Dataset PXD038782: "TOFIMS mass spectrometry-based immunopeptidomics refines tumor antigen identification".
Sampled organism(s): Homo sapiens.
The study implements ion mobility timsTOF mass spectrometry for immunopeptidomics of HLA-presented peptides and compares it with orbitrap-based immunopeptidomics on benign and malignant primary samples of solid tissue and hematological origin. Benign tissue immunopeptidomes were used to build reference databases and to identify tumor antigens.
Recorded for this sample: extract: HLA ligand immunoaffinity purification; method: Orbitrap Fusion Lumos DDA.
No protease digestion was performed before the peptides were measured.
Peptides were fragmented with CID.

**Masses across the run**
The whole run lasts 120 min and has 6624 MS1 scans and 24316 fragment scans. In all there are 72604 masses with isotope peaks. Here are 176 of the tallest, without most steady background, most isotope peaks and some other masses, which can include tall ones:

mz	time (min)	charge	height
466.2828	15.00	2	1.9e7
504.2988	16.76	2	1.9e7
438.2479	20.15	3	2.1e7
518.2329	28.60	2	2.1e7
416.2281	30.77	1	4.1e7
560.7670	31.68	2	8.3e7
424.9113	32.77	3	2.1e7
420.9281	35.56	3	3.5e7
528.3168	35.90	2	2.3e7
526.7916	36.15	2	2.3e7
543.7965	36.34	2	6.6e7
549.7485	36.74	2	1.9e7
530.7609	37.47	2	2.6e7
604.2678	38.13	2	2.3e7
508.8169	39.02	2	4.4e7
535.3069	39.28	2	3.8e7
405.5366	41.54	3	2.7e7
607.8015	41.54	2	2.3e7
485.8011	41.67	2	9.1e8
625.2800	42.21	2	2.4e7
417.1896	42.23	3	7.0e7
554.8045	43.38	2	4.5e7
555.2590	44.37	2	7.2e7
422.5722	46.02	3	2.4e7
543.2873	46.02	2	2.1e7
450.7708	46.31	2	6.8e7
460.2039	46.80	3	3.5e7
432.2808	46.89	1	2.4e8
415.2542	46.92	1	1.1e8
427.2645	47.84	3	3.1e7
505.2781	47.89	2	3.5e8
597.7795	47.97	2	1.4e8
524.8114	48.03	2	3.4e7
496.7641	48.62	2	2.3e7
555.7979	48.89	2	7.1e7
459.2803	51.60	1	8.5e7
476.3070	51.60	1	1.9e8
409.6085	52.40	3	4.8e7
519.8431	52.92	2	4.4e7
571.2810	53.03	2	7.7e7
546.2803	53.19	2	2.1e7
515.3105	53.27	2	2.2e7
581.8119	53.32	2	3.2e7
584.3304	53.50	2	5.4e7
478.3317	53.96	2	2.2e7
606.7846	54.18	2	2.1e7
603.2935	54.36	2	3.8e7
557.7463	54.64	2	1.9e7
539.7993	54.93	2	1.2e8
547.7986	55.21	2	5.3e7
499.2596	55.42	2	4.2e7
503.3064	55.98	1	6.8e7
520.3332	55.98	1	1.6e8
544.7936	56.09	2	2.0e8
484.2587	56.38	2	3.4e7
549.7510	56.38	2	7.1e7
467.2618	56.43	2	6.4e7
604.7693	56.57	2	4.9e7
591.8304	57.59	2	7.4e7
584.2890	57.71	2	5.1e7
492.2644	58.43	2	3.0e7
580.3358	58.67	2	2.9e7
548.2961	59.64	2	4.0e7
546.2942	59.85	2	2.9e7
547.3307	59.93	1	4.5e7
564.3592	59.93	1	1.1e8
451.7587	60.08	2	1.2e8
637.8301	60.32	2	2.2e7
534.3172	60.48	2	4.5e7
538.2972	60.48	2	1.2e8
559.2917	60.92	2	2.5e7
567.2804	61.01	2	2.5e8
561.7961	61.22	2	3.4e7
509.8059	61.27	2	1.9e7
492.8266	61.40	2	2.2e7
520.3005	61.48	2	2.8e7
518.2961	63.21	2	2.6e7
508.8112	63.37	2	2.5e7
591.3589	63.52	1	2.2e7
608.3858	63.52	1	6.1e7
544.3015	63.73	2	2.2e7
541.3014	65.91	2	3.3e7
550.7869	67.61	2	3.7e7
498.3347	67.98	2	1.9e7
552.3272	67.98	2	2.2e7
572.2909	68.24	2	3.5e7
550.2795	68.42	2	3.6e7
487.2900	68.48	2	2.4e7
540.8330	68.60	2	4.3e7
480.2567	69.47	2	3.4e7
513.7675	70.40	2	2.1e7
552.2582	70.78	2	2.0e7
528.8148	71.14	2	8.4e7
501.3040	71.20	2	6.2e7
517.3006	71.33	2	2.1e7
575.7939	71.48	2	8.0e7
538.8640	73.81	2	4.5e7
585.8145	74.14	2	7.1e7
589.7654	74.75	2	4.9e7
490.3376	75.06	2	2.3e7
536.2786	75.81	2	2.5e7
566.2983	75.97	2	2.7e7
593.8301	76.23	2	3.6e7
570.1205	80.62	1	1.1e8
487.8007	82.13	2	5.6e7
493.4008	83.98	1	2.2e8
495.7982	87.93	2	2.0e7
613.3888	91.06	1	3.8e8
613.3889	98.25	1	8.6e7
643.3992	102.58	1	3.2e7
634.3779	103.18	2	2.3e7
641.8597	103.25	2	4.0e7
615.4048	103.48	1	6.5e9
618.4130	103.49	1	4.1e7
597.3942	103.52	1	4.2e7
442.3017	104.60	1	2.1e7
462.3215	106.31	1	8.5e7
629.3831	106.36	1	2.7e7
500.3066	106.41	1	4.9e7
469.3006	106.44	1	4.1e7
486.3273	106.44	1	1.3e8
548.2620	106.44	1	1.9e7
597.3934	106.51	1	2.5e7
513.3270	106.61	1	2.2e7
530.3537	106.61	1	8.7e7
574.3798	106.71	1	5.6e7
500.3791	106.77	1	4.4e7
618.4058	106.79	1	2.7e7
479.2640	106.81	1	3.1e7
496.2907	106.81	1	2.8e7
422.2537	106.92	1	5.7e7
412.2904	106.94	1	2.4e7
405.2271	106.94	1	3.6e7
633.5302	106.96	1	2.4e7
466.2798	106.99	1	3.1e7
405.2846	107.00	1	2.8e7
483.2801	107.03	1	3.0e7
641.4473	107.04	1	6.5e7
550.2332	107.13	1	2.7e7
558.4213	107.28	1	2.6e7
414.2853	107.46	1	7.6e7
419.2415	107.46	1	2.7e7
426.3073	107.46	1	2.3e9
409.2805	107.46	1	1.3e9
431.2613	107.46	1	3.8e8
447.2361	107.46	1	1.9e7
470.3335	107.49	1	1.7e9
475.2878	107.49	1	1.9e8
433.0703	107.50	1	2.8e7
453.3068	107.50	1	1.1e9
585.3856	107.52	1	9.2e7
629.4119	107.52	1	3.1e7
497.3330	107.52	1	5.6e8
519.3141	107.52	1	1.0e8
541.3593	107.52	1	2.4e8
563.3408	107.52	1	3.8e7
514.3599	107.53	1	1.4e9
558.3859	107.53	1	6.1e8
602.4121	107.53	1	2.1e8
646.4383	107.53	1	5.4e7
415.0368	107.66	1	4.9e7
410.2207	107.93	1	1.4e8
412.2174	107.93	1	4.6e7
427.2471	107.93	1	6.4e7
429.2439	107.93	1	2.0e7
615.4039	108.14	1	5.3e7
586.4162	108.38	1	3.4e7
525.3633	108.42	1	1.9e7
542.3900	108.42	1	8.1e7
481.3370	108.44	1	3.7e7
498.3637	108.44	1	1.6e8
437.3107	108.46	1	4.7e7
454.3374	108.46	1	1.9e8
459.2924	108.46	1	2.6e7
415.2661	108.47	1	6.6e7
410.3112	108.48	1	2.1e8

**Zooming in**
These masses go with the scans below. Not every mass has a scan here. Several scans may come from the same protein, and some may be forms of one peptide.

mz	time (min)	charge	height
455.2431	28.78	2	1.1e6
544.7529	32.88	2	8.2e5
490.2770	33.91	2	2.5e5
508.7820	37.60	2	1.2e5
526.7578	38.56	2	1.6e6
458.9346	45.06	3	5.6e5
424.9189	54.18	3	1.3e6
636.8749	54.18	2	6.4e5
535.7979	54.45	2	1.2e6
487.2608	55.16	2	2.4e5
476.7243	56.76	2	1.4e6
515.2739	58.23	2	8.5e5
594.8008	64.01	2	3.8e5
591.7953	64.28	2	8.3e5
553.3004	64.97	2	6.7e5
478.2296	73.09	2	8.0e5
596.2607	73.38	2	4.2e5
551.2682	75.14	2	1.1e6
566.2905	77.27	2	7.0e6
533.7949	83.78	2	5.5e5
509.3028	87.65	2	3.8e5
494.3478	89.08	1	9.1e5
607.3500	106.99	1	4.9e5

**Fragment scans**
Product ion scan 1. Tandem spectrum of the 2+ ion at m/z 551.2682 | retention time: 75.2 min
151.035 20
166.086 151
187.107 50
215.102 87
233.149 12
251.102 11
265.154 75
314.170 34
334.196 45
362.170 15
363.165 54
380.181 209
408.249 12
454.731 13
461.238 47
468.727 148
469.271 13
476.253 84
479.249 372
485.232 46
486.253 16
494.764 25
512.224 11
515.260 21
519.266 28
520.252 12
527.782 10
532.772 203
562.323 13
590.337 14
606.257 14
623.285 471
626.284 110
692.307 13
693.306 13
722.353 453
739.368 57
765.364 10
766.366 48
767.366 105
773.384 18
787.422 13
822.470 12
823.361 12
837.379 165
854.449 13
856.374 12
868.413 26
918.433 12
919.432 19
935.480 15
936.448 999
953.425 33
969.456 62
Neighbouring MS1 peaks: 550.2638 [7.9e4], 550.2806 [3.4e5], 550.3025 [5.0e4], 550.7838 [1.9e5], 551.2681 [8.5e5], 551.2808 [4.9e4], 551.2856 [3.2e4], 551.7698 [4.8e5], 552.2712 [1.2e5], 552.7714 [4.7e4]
Peak assignments: y1 166.086; int. VD-CO 187.107; int. VD 215.102; y2 265.154; int. VDV 314.170; y3-H2O 362.170; b3 363.165; y3 380.181; y4-H2O 461.238; b4 476.253; y4 479.249; p-CH4SO 2+ 519.266; b5-NH3 606.257; b5 623.285; y5 626.284; b6 722.353; y6 739.368; b7-CH4SO 773.384; b7 837.379; b8-H2O 918.433; b8 936.448
Sequence: AYQLM[+15.9949]VDVF
Confidence in the match: 99%

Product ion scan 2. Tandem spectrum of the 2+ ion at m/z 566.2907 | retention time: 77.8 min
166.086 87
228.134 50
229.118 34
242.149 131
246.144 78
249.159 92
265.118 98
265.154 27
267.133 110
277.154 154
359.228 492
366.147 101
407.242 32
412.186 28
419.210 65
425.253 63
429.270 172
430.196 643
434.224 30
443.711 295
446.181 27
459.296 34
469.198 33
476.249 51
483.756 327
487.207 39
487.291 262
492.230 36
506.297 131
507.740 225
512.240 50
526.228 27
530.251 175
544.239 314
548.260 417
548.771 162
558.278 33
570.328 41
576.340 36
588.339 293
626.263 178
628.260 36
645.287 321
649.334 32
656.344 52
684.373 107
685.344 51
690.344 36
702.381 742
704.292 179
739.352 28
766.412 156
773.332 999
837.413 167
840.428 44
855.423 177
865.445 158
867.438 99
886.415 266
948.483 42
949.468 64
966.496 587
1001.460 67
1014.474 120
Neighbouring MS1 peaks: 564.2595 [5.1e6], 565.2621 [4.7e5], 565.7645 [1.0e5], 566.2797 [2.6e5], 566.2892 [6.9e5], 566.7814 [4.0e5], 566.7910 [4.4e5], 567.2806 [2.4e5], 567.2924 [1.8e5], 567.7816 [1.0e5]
Peak assignments: y1 166.086; a2 249.159; int. YT 265.118; y2 267.133; b2 277.154; y3-H2O 412.186; y3 430.196; a4 459.296; b4 487.291; y4-H2O 526.228; y4 544.239; b5-H2O 570.328; b5 588.339; y5-NH3 628.260; y5 645.287; b6-H2O 684.373; int. PLTNYT 690.344; b6 702.381; y7-H2O 837.413; y7 855.423; b7 865.445; b8-H2O 948.483; b8-NH3 949.468; b8 966.496; y8-NH3 1001.460
Sequence: LYPLTNYTF
Confidence in the match: 99%

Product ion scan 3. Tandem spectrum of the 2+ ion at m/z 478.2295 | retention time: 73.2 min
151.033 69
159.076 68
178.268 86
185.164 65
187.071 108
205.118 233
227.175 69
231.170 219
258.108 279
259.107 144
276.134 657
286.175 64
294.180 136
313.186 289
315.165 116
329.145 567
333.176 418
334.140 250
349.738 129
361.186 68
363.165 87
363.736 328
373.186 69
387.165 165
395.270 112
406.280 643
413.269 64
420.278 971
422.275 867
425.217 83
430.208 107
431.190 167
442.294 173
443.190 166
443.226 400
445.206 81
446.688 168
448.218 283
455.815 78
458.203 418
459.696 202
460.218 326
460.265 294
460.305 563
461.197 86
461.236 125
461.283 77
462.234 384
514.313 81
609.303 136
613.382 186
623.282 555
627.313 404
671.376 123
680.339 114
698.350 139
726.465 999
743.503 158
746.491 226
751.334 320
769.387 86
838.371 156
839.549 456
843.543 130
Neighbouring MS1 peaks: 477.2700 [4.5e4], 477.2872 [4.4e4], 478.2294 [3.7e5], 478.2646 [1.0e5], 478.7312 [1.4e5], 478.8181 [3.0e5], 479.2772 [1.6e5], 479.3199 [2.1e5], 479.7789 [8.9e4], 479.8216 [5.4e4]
Peak assignments: a2 159.076; b2 187.071; y2 205.118; b3 258.108; y3-H2O 315.165; b4 329.145; y3 333.176; int. AAAF 361.186; int. FQS 363.165; b5-H2O 458.203; y4-H2O 462.234; y5-H2O 609.303; b6 623.282; y5 627.313; y6-H2O 680.339; y6 698.350; b7 751.334; y7 769.387; b8 838.371
Sequence: DAAAFFQSV
Confidence in the match: 99%
Looks chimeric with: LPFRVLLV/2 at m/z 478.82, with y2 231.170; b4 514.313; b5 613.382; b6 726.465; y6 746.491; b7 839.549; y7 843.543

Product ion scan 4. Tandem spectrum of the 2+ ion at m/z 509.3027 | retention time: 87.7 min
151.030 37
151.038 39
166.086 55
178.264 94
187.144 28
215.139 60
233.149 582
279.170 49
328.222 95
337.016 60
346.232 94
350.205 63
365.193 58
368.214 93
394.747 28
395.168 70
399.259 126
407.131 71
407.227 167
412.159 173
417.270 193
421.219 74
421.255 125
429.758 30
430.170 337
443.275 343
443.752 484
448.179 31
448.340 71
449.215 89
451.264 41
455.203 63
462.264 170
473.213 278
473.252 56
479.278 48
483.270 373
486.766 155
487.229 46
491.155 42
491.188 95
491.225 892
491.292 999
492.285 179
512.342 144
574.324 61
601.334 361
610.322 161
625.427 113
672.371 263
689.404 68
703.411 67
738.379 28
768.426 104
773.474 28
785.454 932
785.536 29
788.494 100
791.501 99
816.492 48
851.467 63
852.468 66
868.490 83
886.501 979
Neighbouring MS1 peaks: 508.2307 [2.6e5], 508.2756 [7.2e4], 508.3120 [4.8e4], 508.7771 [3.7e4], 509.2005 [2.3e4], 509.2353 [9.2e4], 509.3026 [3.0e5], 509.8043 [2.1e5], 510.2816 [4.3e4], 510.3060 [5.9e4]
Peak assignments: y2-H2O 215.139; y2 233.149; y3-H2O 328.222; y3 346.232; y4-H2O 399.259; y4 417.270; y5-H2O 512.342; b5 601.334; y6-H2O 625.427; b6 672.371; b7-NH3 768.426; b7 785.454; y7-H2O 788.494; b8-H2O 868.490; b8 886.501
Sequence: NPYLLALTI
Confidence in the match: 99%

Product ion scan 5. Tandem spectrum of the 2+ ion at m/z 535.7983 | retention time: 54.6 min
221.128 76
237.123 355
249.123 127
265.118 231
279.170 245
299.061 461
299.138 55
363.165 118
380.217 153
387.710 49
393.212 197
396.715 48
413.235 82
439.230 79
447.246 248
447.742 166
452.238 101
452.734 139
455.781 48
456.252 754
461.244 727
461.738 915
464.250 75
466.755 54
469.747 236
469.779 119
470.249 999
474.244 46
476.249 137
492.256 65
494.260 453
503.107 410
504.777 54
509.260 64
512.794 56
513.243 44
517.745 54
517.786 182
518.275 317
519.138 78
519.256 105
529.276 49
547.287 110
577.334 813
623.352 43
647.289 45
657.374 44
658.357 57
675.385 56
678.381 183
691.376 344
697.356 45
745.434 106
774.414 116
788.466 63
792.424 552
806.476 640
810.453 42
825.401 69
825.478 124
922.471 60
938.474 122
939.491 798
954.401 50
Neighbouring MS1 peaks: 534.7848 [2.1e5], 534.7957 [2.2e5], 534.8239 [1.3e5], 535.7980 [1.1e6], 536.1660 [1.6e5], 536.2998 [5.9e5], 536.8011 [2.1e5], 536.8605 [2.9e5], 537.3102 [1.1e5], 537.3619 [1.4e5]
Peak assignments: int. TF-CO 221.128; a2 237.123; int. TF 249.123; b2 265.118; y2 279.170; int. NTF 363.165; y3 380.217; b7-H2O 2+ 387.710; b3 393.212; b7 2+ 396.715; b8-H2O 2+ 461.244; b8-NH3 2+ 461.738; b4 464.250; b8 2+ 470.249; y4-H2O 476.249; y4 494.260; b5 577.334; y6 678.381; b6 691.376; b7-H2O 774.414; y7-H2O 788.466; b7 792.424; y7 806.476; b8-NH3 922.471; b8 939.491
Sequence: TYKALNTFI
Confidence in the match: 99%

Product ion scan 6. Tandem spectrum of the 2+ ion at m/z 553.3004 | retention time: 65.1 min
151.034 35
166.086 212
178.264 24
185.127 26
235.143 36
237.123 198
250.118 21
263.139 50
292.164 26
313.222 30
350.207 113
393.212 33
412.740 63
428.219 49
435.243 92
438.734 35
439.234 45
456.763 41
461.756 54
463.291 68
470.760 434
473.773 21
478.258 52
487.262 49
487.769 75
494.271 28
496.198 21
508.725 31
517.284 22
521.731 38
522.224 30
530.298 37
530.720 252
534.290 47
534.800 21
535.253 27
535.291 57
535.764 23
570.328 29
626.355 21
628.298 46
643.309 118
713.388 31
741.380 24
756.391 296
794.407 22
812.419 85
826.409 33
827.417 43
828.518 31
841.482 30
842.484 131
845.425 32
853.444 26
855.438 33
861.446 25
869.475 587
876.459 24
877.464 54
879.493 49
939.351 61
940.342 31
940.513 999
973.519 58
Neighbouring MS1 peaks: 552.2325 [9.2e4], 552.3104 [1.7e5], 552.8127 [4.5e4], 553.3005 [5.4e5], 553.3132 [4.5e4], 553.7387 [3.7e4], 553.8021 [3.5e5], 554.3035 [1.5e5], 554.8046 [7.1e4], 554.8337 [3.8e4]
Peak assignments: y1 166.086; int. LA 185.127; y2 237.123; b2 292.164; y3 350.207; b3 393.212; b7 2+ 435.243; b8-H2O 2+ 461.756; y4 463.291; b8 2+ 470.760; y5 626.355; b5 643.309; y6 713.388; b6 756.391; a7 841.482; b7 869.475; b8 940.513
Sequence: KYTSYILAF
Confidence in the match: 99%

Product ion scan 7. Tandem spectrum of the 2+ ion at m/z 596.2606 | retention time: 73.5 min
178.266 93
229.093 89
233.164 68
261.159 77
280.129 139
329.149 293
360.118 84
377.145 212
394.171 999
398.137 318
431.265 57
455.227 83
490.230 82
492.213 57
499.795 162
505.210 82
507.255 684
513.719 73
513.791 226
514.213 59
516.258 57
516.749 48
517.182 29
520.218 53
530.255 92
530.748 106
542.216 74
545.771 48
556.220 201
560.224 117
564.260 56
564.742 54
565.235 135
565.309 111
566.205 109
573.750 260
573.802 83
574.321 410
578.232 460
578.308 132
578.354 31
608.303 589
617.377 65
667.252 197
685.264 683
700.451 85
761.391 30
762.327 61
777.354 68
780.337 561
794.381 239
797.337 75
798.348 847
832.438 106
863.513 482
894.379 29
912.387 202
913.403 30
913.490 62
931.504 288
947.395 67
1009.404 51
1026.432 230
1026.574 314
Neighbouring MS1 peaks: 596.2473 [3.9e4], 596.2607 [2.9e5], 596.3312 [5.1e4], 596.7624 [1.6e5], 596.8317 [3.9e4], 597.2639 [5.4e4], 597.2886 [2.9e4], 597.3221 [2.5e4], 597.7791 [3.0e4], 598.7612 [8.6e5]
Peak assignments: int. NN 229.093; y2 280.129; y3-NH3 377.145; y3 394.171; b3 398.137; y4-NH3 490.230; y4 507.255; b4-CH4SO 520.218; p-CH4SO 2+ 564.260; b4-H2O 566.205; y5 608.303; b5-H2O 667.252; b5 685.264; y6-NH3 777.354; b6-H2O 780.337; y6 794.381; b6 798.348; b7-H2O 894.379; b7 912.387; b8-NH3 1009.404; b8 1026.432
Sequence: SYM[+15.9949]WTINNF
Confidence in the match: 99%

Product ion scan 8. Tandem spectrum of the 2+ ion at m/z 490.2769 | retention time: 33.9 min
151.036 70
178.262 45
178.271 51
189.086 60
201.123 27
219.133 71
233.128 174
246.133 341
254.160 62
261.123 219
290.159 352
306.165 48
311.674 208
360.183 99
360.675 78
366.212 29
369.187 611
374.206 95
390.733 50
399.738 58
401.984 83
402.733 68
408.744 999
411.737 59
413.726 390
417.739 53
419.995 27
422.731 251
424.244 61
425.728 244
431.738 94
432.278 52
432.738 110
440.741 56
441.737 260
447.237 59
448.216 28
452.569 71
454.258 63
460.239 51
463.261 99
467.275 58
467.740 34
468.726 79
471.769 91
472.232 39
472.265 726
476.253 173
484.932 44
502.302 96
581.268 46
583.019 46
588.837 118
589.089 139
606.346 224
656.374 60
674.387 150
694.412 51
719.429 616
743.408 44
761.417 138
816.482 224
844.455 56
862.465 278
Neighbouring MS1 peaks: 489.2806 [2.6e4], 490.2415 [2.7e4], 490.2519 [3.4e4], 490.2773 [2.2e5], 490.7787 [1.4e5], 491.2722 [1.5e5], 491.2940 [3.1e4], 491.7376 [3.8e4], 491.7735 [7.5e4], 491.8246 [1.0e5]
Peak assignments: int. TS 189.086; y2-H2O 201.123; y2 219.133; a2 233.128; b2 261.123; y3 306.165; b3 374.206; y8-H2O 2+ 399.738; y8 2+ 408.744; b8-H2O 2+ 422.731; b8 2+ 431.738; y5-H2O 460.239; b4 502.302; y6 606.346; b6-H2O 656.374; b6 674.387; y7 719.429; b7-H2O 743.408; b7 761.417; y8 816.482; b8-H2O 844.455; b8 862.465
Sequence: YPLKATSTV
Confidence in the match: 99%

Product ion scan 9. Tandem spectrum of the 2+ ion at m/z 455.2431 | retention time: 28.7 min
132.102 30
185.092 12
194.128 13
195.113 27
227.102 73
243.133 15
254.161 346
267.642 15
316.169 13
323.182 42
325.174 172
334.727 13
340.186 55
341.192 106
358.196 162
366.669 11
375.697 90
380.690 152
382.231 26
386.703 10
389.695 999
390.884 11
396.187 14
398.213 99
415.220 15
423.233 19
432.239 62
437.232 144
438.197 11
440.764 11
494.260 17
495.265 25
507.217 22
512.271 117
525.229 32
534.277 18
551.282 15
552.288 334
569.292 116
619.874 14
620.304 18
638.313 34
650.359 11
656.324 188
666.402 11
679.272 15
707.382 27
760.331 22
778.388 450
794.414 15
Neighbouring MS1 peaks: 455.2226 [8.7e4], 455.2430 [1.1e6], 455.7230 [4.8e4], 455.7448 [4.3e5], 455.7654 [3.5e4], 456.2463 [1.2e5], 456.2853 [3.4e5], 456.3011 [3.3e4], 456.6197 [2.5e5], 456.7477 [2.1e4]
Peak assignments: y1 132.102; int. PS 185.092; int. PE 227.102; y2-H2O 243.133; b2 254.161; b6-H2O 2+ 267.642; b7-H2O 2+ 316.169; b3-H2O 323.182; b7 2+ 325.174; y3-H2O 340.186; b3 341.192; y3 358.196; b8-H2O 2+ 380.690; b8 2+ 389.695; int. PSGPG 396.187; b4 398.213; y4 415.220; y5-H2O 494.260; b5 495.265; y5 512.271; b6-H2O 534.277; y6-H2O 551.282; b6 552.288; y6 569.292; y7-H2O 638.313; y7 656.324; b8 778.388
Sequence: RPSGPGPEL
Confidence in the match: 99%

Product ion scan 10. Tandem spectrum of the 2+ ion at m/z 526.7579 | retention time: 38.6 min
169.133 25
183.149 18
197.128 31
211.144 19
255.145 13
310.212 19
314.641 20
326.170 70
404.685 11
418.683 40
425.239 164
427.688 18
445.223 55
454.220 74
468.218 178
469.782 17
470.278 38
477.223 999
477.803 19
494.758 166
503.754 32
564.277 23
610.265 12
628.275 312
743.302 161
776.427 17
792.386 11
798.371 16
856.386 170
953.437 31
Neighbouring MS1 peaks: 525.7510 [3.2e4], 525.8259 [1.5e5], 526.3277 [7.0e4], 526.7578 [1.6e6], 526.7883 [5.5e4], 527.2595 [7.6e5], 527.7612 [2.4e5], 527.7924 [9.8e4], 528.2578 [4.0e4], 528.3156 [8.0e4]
Peak assignments: a2 169.133; int. PL-CO 183.149; b2 197.128; int. PL 211.144; y2 255.145; b3 310.212; y5 2+ 314.641; int. PLD 326.170; b4 425.239; y8-CH4SO 2+ 445.223; b8 2+ 468.218; y8 2+ 477.223; p-CH4SO 2+ 494.758; y5-CH4SO 564.277; y5-H2O 610.265; y5 628.275; y6 743.302; y7-CH4SO 792.386; b7 798.371; y7 856.386; y8 953.437
Sequence: VPLDPM[+15.9949]EHV
Confidence in the match: 99%

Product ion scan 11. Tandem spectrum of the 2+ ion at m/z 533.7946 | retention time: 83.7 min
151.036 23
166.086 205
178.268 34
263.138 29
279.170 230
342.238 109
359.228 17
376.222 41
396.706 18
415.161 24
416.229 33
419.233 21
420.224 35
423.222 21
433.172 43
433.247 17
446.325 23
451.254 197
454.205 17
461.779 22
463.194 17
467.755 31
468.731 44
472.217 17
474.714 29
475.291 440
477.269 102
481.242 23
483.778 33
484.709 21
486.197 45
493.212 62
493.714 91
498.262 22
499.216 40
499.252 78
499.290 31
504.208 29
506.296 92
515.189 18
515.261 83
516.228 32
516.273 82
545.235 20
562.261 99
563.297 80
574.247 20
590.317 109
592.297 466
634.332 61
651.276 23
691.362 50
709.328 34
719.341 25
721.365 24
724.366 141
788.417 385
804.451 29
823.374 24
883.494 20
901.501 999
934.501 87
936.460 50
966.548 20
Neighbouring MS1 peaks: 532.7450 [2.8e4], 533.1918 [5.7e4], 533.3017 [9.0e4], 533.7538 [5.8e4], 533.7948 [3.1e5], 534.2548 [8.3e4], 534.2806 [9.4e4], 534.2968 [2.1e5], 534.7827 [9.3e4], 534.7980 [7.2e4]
Peak assignments: y1 166.086; b2 263.138; y2 279.170; b3 376.222; y4 475.291; b4 477.269; y5 590.317; b5 592.297; y6 691.362; b7 788.417; y7 804.451; b8-H2O 883.494; b8 901.501
Sequence: VYLTDPVLF
Confidence in the match: 99%
Looks chimeric with: NYNAVFNLL/2 at m/z 534.28, with y3 359.228; b4 463.194; y4 506.296; b5 562.261; b6 709.328; b7 823.374; b8 936.460

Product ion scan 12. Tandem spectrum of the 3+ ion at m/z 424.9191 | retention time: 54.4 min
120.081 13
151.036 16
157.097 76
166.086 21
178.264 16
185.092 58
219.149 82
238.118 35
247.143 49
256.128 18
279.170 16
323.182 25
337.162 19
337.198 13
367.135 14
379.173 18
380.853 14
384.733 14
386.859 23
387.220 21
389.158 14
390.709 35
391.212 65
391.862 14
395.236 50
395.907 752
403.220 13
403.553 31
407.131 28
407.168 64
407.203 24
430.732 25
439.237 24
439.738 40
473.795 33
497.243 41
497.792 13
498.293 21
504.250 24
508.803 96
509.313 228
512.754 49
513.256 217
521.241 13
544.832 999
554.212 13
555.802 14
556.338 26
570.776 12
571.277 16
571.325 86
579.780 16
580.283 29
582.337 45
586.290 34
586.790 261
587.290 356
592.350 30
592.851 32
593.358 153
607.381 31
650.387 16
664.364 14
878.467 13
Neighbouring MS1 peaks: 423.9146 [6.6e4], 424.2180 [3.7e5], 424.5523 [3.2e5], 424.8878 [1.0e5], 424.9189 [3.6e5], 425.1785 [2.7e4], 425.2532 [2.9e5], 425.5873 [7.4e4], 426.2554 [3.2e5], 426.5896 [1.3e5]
Peak assignments: F immonium 120.081; a2 157.097; b2 185.092; b3-H2O 238.118; b3 256.128; y10 3+ 395.907; y7 2+ 473.795; y8 2+ 509.313; y9 2+ 544.832; b10 2+ 571.325; y10 2+ 593.358
Sequence: SPAAERIRFIL
Confidence in the match: 98%

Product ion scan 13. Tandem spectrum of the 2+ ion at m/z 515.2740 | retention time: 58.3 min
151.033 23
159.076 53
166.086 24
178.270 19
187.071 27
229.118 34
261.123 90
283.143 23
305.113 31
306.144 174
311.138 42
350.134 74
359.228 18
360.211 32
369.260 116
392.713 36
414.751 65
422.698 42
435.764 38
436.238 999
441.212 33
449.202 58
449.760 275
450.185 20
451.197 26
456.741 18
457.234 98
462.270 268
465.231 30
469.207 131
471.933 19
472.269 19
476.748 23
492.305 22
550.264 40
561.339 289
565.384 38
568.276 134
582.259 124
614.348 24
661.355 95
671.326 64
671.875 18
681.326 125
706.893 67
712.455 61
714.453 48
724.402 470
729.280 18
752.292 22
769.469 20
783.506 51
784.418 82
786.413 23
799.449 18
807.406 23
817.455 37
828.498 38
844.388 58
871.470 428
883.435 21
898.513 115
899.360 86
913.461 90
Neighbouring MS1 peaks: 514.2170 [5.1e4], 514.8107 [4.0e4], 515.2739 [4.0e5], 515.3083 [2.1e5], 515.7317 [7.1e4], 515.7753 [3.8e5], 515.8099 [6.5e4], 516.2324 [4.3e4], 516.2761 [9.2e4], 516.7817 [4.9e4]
Peak assignments: b2 159.076; int. FY-CO 283.143; b3 306.144; int. FY 311.138; y7 2+ 436.238; a4 441.212; b4-H2O 451.197; y4 462.270; b4 469.207; b5-H2O 550.264; y5 561.339; b5 568.276; y6 724.402; y7 871.470; b8 883.435
Sequence: SAFYVPFAK
Confidence in the match: 99%
Looks chimeric with: LVRPVFGEL/2 at m/z 515.31, with b3 369.260; y4 465.231; b5 565.384; y6 661.355; b6 712.455; b7 769.469; y7 817.455; b8 898.513

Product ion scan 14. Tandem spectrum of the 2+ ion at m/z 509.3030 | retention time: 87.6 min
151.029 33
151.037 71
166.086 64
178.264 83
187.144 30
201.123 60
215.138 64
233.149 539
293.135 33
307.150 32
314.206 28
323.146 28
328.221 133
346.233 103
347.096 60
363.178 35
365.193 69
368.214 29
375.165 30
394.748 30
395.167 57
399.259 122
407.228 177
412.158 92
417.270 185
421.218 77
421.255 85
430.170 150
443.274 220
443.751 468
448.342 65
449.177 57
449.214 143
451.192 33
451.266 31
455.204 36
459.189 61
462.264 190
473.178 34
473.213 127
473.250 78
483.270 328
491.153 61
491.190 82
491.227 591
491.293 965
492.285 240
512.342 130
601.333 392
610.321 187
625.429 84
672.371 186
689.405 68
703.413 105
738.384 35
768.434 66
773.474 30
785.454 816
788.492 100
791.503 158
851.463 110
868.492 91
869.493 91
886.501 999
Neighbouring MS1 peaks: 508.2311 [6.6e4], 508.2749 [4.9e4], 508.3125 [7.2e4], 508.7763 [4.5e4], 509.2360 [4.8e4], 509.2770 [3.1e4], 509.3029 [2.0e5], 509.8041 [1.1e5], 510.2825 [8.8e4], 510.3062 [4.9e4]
Same precursor as scan 4 and at about the same time. Recurring here: that scan's b5, b6, b7, b8, y2, y3 and y4.
Peak assignments: y2-H2O 215.138; y2 233.149; y3-H2O 328.221; y3 346.233; b3 375.165; y4-H2O 399.259; y4 417.270; y5-H2O 512.342; b5 601.333; y6-H2O 625.429; b6 672.371; b7-NH3 768.434; b7 785.454; y7-H2O 788.492; b8-H2O 868.492; b8-H2O 13C 869.493; b8 886.501
Sequence: NPYLLALTI
Confidence in the match: 99%

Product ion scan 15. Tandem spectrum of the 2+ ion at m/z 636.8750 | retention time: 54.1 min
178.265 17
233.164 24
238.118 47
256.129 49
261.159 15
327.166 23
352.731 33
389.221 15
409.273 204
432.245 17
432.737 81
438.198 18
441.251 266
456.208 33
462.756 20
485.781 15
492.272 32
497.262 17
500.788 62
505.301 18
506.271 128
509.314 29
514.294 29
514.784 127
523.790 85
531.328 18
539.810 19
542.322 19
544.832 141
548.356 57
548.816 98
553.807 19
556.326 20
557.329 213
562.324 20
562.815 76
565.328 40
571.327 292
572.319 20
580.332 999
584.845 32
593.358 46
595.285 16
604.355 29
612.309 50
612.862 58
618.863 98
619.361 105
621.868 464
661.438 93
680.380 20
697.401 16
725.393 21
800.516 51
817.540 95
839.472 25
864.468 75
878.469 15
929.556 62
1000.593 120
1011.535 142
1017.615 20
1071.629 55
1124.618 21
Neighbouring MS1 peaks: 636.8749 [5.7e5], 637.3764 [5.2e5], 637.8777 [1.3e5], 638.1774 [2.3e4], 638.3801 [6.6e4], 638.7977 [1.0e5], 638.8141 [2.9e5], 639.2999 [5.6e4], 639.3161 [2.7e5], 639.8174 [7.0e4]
The same neutral mass as scan 12, at another charge and at about the same time. Shared peaks include scan 12's b3, b10 2+, y8 2+, y9 2+ and y10 2+.
Peak assignments: int. FI-CO 233.164; b3-H2O 238.118; b3 256.129; int. FI 261.159; b4 327.166; y6 2+ 409.273; b8-H2O 2+ 432.245; b8-NH3 2+ 432.737; b5-H2O 438.198; b8 2+ 441.251; b5 456.208; b9-NH3 2+ 506.271; y8 2+ 509.314; b9 2+ 514.784; y4-NH3 531.328; y9 2+ 544.832; y4 548.356; b10-H2O 2+ 562.324; b10-NH3 2+ 562.815; b10 2+ 571.327; y10-NH3 2+ 584.845; y10 2+ 593.358; b6-NH3 595.285; b6 612.309; y5 661.438; a7 697.401; b7 725.393; y6-NH3 800.516; y6 817.540; b8-NH3 864.468; y7-NH3 929.556; y8-NH3 1000.593; b9-NH3 1011.535; y8 1017.615; y9-NH3 1071.629; b10-NH3 1124.618
Sequence: SPAAERIRFIL
Confidence in the match: 99%

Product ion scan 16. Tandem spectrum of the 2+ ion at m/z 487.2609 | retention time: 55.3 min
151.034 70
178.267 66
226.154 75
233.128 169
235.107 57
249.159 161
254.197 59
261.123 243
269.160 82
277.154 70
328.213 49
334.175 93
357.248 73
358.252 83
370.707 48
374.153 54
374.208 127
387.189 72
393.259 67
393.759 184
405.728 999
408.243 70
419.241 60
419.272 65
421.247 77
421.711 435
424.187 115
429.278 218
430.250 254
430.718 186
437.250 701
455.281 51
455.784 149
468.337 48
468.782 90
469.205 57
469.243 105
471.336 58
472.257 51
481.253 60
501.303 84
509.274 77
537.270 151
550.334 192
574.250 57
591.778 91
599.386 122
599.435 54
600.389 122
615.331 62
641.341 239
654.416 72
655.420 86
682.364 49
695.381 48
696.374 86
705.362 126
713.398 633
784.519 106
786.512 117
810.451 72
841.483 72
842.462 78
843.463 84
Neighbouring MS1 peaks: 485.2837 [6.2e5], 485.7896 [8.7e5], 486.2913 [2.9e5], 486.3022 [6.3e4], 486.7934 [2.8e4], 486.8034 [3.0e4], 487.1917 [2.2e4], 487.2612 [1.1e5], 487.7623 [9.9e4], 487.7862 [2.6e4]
Peak assignments: a2 233.128; int. YI-CO 249.159; b2 261.123; y2 269.160; int. YI 277.154; int. PYI 374.208; y7 2+ 405.728; y4-H2O 419.241; b7 2+ 421.711; b3 424.187; y4 437.250; a4 509.274; b4 537.270; y5 550.334; b6 705.362; y6 713.398; y7 810.451
Sequence: YPYIPAHI
Confidence in the match: 99%

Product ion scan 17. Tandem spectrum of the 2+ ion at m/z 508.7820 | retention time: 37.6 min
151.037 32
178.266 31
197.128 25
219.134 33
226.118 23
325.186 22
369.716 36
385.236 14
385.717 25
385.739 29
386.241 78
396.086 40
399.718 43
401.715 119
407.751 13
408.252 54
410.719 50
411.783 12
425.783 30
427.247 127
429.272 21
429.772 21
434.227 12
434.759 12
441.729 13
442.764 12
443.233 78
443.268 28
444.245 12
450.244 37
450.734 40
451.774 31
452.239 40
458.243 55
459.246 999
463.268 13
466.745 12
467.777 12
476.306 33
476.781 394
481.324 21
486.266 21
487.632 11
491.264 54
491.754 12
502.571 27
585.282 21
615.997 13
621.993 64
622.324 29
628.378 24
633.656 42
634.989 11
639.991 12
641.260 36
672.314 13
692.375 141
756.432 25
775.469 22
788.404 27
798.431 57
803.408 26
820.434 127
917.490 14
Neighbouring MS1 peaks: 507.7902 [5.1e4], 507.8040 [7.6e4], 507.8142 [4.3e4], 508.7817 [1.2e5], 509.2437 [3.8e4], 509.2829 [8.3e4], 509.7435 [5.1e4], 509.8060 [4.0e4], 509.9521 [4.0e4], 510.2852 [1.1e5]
Peak assignments: b2 197.128; y2 219.134; int. PQ 226.118; b3 325.186; b7 2+ 399.718; y7-H2O 2+ 401.715; y7 2+ 410.719; y8-CH4SO 2+ 427.247; b8-H2O 2+ 434.227; b8 2+ 443.233; y8-H2O 2+ 450.244; y8-NH3 2+ 450.734; y8 2+ 459.246; p-CH4SO 2+ 476.781; y6-CH4SO 628.378; y6 692.375; y7-CH4SO 756.432; b7 798.431; y7-NH3 803.408; y7 820.434; y8 917.490
Sequence: VPQGM[+15.9949]RISL
Confidence in the match: 99%

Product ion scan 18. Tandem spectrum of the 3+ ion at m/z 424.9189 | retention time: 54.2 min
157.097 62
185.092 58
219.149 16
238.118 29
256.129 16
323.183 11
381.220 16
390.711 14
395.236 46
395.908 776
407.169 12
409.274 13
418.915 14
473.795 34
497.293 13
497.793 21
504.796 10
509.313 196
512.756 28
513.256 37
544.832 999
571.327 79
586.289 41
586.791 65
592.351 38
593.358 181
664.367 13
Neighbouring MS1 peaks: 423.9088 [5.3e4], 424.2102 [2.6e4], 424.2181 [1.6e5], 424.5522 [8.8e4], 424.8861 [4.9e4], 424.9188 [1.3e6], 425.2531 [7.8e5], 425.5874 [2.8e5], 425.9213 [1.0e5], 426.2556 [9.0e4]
The same neutral mass as scan 15, at another charge and at about the same time. Recurring here: that scan's b3, b10 2+, y6 2+, y8 2+, y9 2+ and y10 2+.
Peak assignments: a2 157.097; b2 185.092; b3-H2O 238.118; b3 256.129; y10 3+ 395.908; y6 2+ 409.274; p-H2O 3+ 418.915; y7 2+ 473.795; y8 2+ 509.313; y9 2+ 544.832; b10 2+ 571.327; y10 2+ 593.358
Sequence: SPAAERIRFIL
Confidence in the match: 99%

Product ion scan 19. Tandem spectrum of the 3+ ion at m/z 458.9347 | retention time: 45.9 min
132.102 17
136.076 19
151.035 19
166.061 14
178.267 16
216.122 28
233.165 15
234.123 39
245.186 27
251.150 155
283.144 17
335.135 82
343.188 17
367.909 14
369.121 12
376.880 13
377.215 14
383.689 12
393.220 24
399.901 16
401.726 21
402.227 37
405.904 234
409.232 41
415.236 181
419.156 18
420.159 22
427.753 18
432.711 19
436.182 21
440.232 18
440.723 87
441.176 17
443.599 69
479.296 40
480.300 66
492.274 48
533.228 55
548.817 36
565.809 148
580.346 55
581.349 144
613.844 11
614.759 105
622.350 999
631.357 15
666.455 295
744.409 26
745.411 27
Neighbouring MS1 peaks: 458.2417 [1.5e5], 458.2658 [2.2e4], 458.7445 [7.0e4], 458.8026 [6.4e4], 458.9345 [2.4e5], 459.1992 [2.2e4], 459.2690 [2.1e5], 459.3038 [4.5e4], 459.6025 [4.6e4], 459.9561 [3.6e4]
Peak assignments: nothing assigned
Sequence: none found

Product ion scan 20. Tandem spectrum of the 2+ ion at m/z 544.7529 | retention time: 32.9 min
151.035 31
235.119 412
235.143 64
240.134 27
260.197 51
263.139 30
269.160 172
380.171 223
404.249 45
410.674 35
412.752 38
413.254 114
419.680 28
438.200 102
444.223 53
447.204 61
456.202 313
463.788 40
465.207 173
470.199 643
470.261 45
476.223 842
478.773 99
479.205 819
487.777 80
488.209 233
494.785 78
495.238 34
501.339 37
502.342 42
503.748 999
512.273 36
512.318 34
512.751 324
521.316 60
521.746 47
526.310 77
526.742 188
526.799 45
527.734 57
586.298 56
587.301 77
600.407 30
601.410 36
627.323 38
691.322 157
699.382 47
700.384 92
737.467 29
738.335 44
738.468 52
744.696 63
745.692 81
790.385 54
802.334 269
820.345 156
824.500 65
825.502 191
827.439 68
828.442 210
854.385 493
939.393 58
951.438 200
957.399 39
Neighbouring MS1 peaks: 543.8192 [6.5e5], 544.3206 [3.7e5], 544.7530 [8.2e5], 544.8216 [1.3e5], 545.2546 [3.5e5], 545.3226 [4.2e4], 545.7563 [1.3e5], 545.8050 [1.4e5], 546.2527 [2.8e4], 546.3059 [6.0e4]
Peak assignments: b2 235.119; y2 269.160; b3-H2O 380.171; b6 2+ 410.674; y7-CH4SO 2+ 444.223; b7-H2O 2+ 470.199; y7 2+ 476.223; b7 2+ 479.205; p-CH4SO 2+ 512.751; y5-CH4SO 627.323; y5 691.322; y6-CH4SO 790.385; b6-H2O 802.334; b6 820.345; y6 854.385; b7-H2O 939.393; y7 951.438; b7 957.399
Sequence: HPYM[+15.9949]FQHI
Confidence in the match: 99%
Looks chimeric with: VYSHVIQKL/2 at m/z 543.82, with y2 260.197; b2 263.139; y4 501.339; b5 586.298; y5 600.407; b6 699.382; y6 737.467; y7 824.500; b7 827.439

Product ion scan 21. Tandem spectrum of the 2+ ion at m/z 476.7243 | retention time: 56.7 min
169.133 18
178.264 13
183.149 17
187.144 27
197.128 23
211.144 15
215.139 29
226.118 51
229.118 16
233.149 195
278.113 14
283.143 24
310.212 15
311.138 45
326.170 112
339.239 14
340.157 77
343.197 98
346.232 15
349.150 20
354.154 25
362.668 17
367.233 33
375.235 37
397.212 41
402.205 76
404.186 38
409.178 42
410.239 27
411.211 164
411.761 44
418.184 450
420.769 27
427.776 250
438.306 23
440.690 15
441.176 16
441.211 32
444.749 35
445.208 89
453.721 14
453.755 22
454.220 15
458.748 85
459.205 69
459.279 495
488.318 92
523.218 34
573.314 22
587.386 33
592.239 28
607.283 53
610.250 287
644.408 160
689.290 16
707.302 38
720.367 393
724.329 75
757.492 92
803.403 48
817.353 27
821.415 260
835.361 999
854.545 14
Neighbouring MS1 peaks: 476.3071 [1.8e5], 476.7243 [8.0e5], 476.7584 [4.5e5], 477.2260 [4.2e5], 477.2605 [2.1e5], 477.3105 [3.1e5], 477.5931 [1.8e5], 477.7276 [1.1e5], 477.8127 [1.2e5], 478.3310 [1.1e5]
Peak assignments: y2-NH3 229.118; y3-NH3 326.170; y3 343.197; b4 523.218; b5-H2O 592.239; b5 610.250; b6-H2O 689.290; b6 707.302; b7-H2O 817.353; b7 835.361
Sequence: YPFDSPQV
Confidence in the match: 98%

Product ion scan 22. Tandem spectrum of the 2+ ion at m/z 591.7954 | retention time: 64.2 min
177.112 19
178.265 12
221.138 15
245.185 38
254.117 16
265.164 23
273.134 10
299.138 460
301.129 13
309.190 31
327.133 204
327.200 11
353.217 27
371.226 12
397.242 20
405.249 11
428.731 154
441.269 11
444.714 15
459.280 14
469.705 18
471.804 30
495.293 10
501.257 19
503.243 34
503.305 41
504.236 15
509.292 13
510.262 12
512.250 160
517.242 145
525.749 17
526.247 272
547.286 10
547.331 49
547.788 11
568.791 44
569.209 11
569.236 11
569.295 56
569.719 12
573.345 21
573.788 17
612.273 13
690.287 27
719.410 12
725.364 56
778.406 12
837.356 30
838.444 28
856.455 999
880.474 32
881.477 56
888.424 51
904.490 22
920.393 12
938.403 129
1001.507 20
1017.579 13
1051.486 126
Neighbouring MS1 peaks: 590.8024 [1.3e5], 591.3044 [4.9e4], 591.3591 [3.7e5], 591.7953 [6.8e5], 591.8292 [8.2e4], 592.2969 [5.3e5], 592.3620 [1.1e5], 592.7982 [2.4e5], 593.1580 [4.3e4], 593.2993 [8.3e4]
Peak assignments: y2 245.185; a2 299.138; b2 327.133; y7 2+ 428.731; b7 2+ 469.705; y8-H2O 2+ 501.257; y8 2+ 510.262; b8-H2O 2+ 517.242; b8 2+ 526.247; int. PEHFT 612.273; b5 690.287; int. PEHFTL 725.364; b6 837.356; y7-H2O 838.444; y7 856.455; b7-H2O 920.393; b7 938.403; y8-H2O 1001.507; b8 1051.486
Sequence: YYPEHFTLL
Confidence in the match: 99%

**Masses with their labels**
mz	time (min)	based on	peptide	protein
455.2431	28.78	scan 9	RPSGPGPEL	SMARCA2
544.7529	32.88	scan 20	HPYM[+15.9949]FQHI	SMARCA2 (or a close relative)
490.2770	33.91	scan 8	YPLKATSTV	VSIG4
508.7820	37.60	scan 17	VPQGM[+15.9949]RISL	VSIG4
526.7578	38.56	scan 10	VPLDPM[+15.9949]EHV	PUM1
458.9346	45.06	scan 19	no label	-
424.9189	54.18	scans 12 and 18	SPAAERIRFIL	SLC4A4
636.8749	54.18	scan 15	SPAAERIRFIL	SLC4A4
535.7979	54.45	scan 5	TYKALNTFI	CLPTM1
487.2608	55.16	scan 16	YPYIPAHI	NUDT21
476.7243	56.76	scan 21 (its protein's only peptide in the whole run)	YPFDSPQV	UBE2W (rests on one peptide)
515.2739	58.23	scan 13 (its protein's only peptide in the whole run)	SAFYVPFAK	LDAH (rests on one peptide)
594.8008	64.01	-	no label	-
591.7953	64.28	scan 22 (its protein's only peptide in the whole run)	YYPEHFTLL	CARD10 (rests on one peptide)
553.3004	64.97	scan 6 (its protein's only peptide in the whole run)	KYTSYILAF	IFNG (rests on one peptide)
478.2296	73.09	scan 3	DAAAFFQSV	SLC9A9
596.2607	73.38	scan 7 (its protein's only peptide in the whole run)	SYM[+15.9949]WTINNF	SPOPL (or a close relative) (rests on one peptide)
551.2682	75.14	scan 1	AYQLM[+15.9949]VDVF	PUM1
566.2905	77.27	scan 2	LYPLTNYTF	NUDT21
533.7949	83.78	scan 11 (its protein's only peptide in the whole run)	VYLTDPVLF	ADGRL2 (rests on one peptide)
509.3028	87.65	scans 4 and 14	NPYLLALTI	CLPTM1
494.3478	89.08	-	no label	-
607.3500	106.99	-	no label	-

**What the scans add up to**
- Scans 1 and 10: 2 peptides of Pumilio homolog 1 (PUM1, Q14671). These scans cover residues 345-353 and 889-897 of its 1186 residues.
- Scans 2 and 16: 2 peptides of Cleavage and polyadenylation specificity factor subunit 5 (NUDT21, O43809). These scans cover residues 39-47 and 158-165 of its 227 residues.
- Scans 4, 5 and 14: 2 peptides of Putative lipid scramblase CLPTM1 (CLPTM1, O96005). These scans cover residues 353-361 and 545-553 of its 669 residues.
- Scans 8 and 17: 2 peptides of V-set and immunoglobulin domain-containing protein 4 (VSIG4, Q9Y279). These scans cover residues 155-163 and 249-257 of its 399 residues.
- Scans 9 and 20: 2 peptides of SWI/SNF-related matrix-associated actin-dependent regulator of chromatin subfamily A member 2 (SMARCA2, P51531). These scans cover residues 261-269 and 1018-1025 of its 1590 residues. 1 of the peptides could also come from a close relative.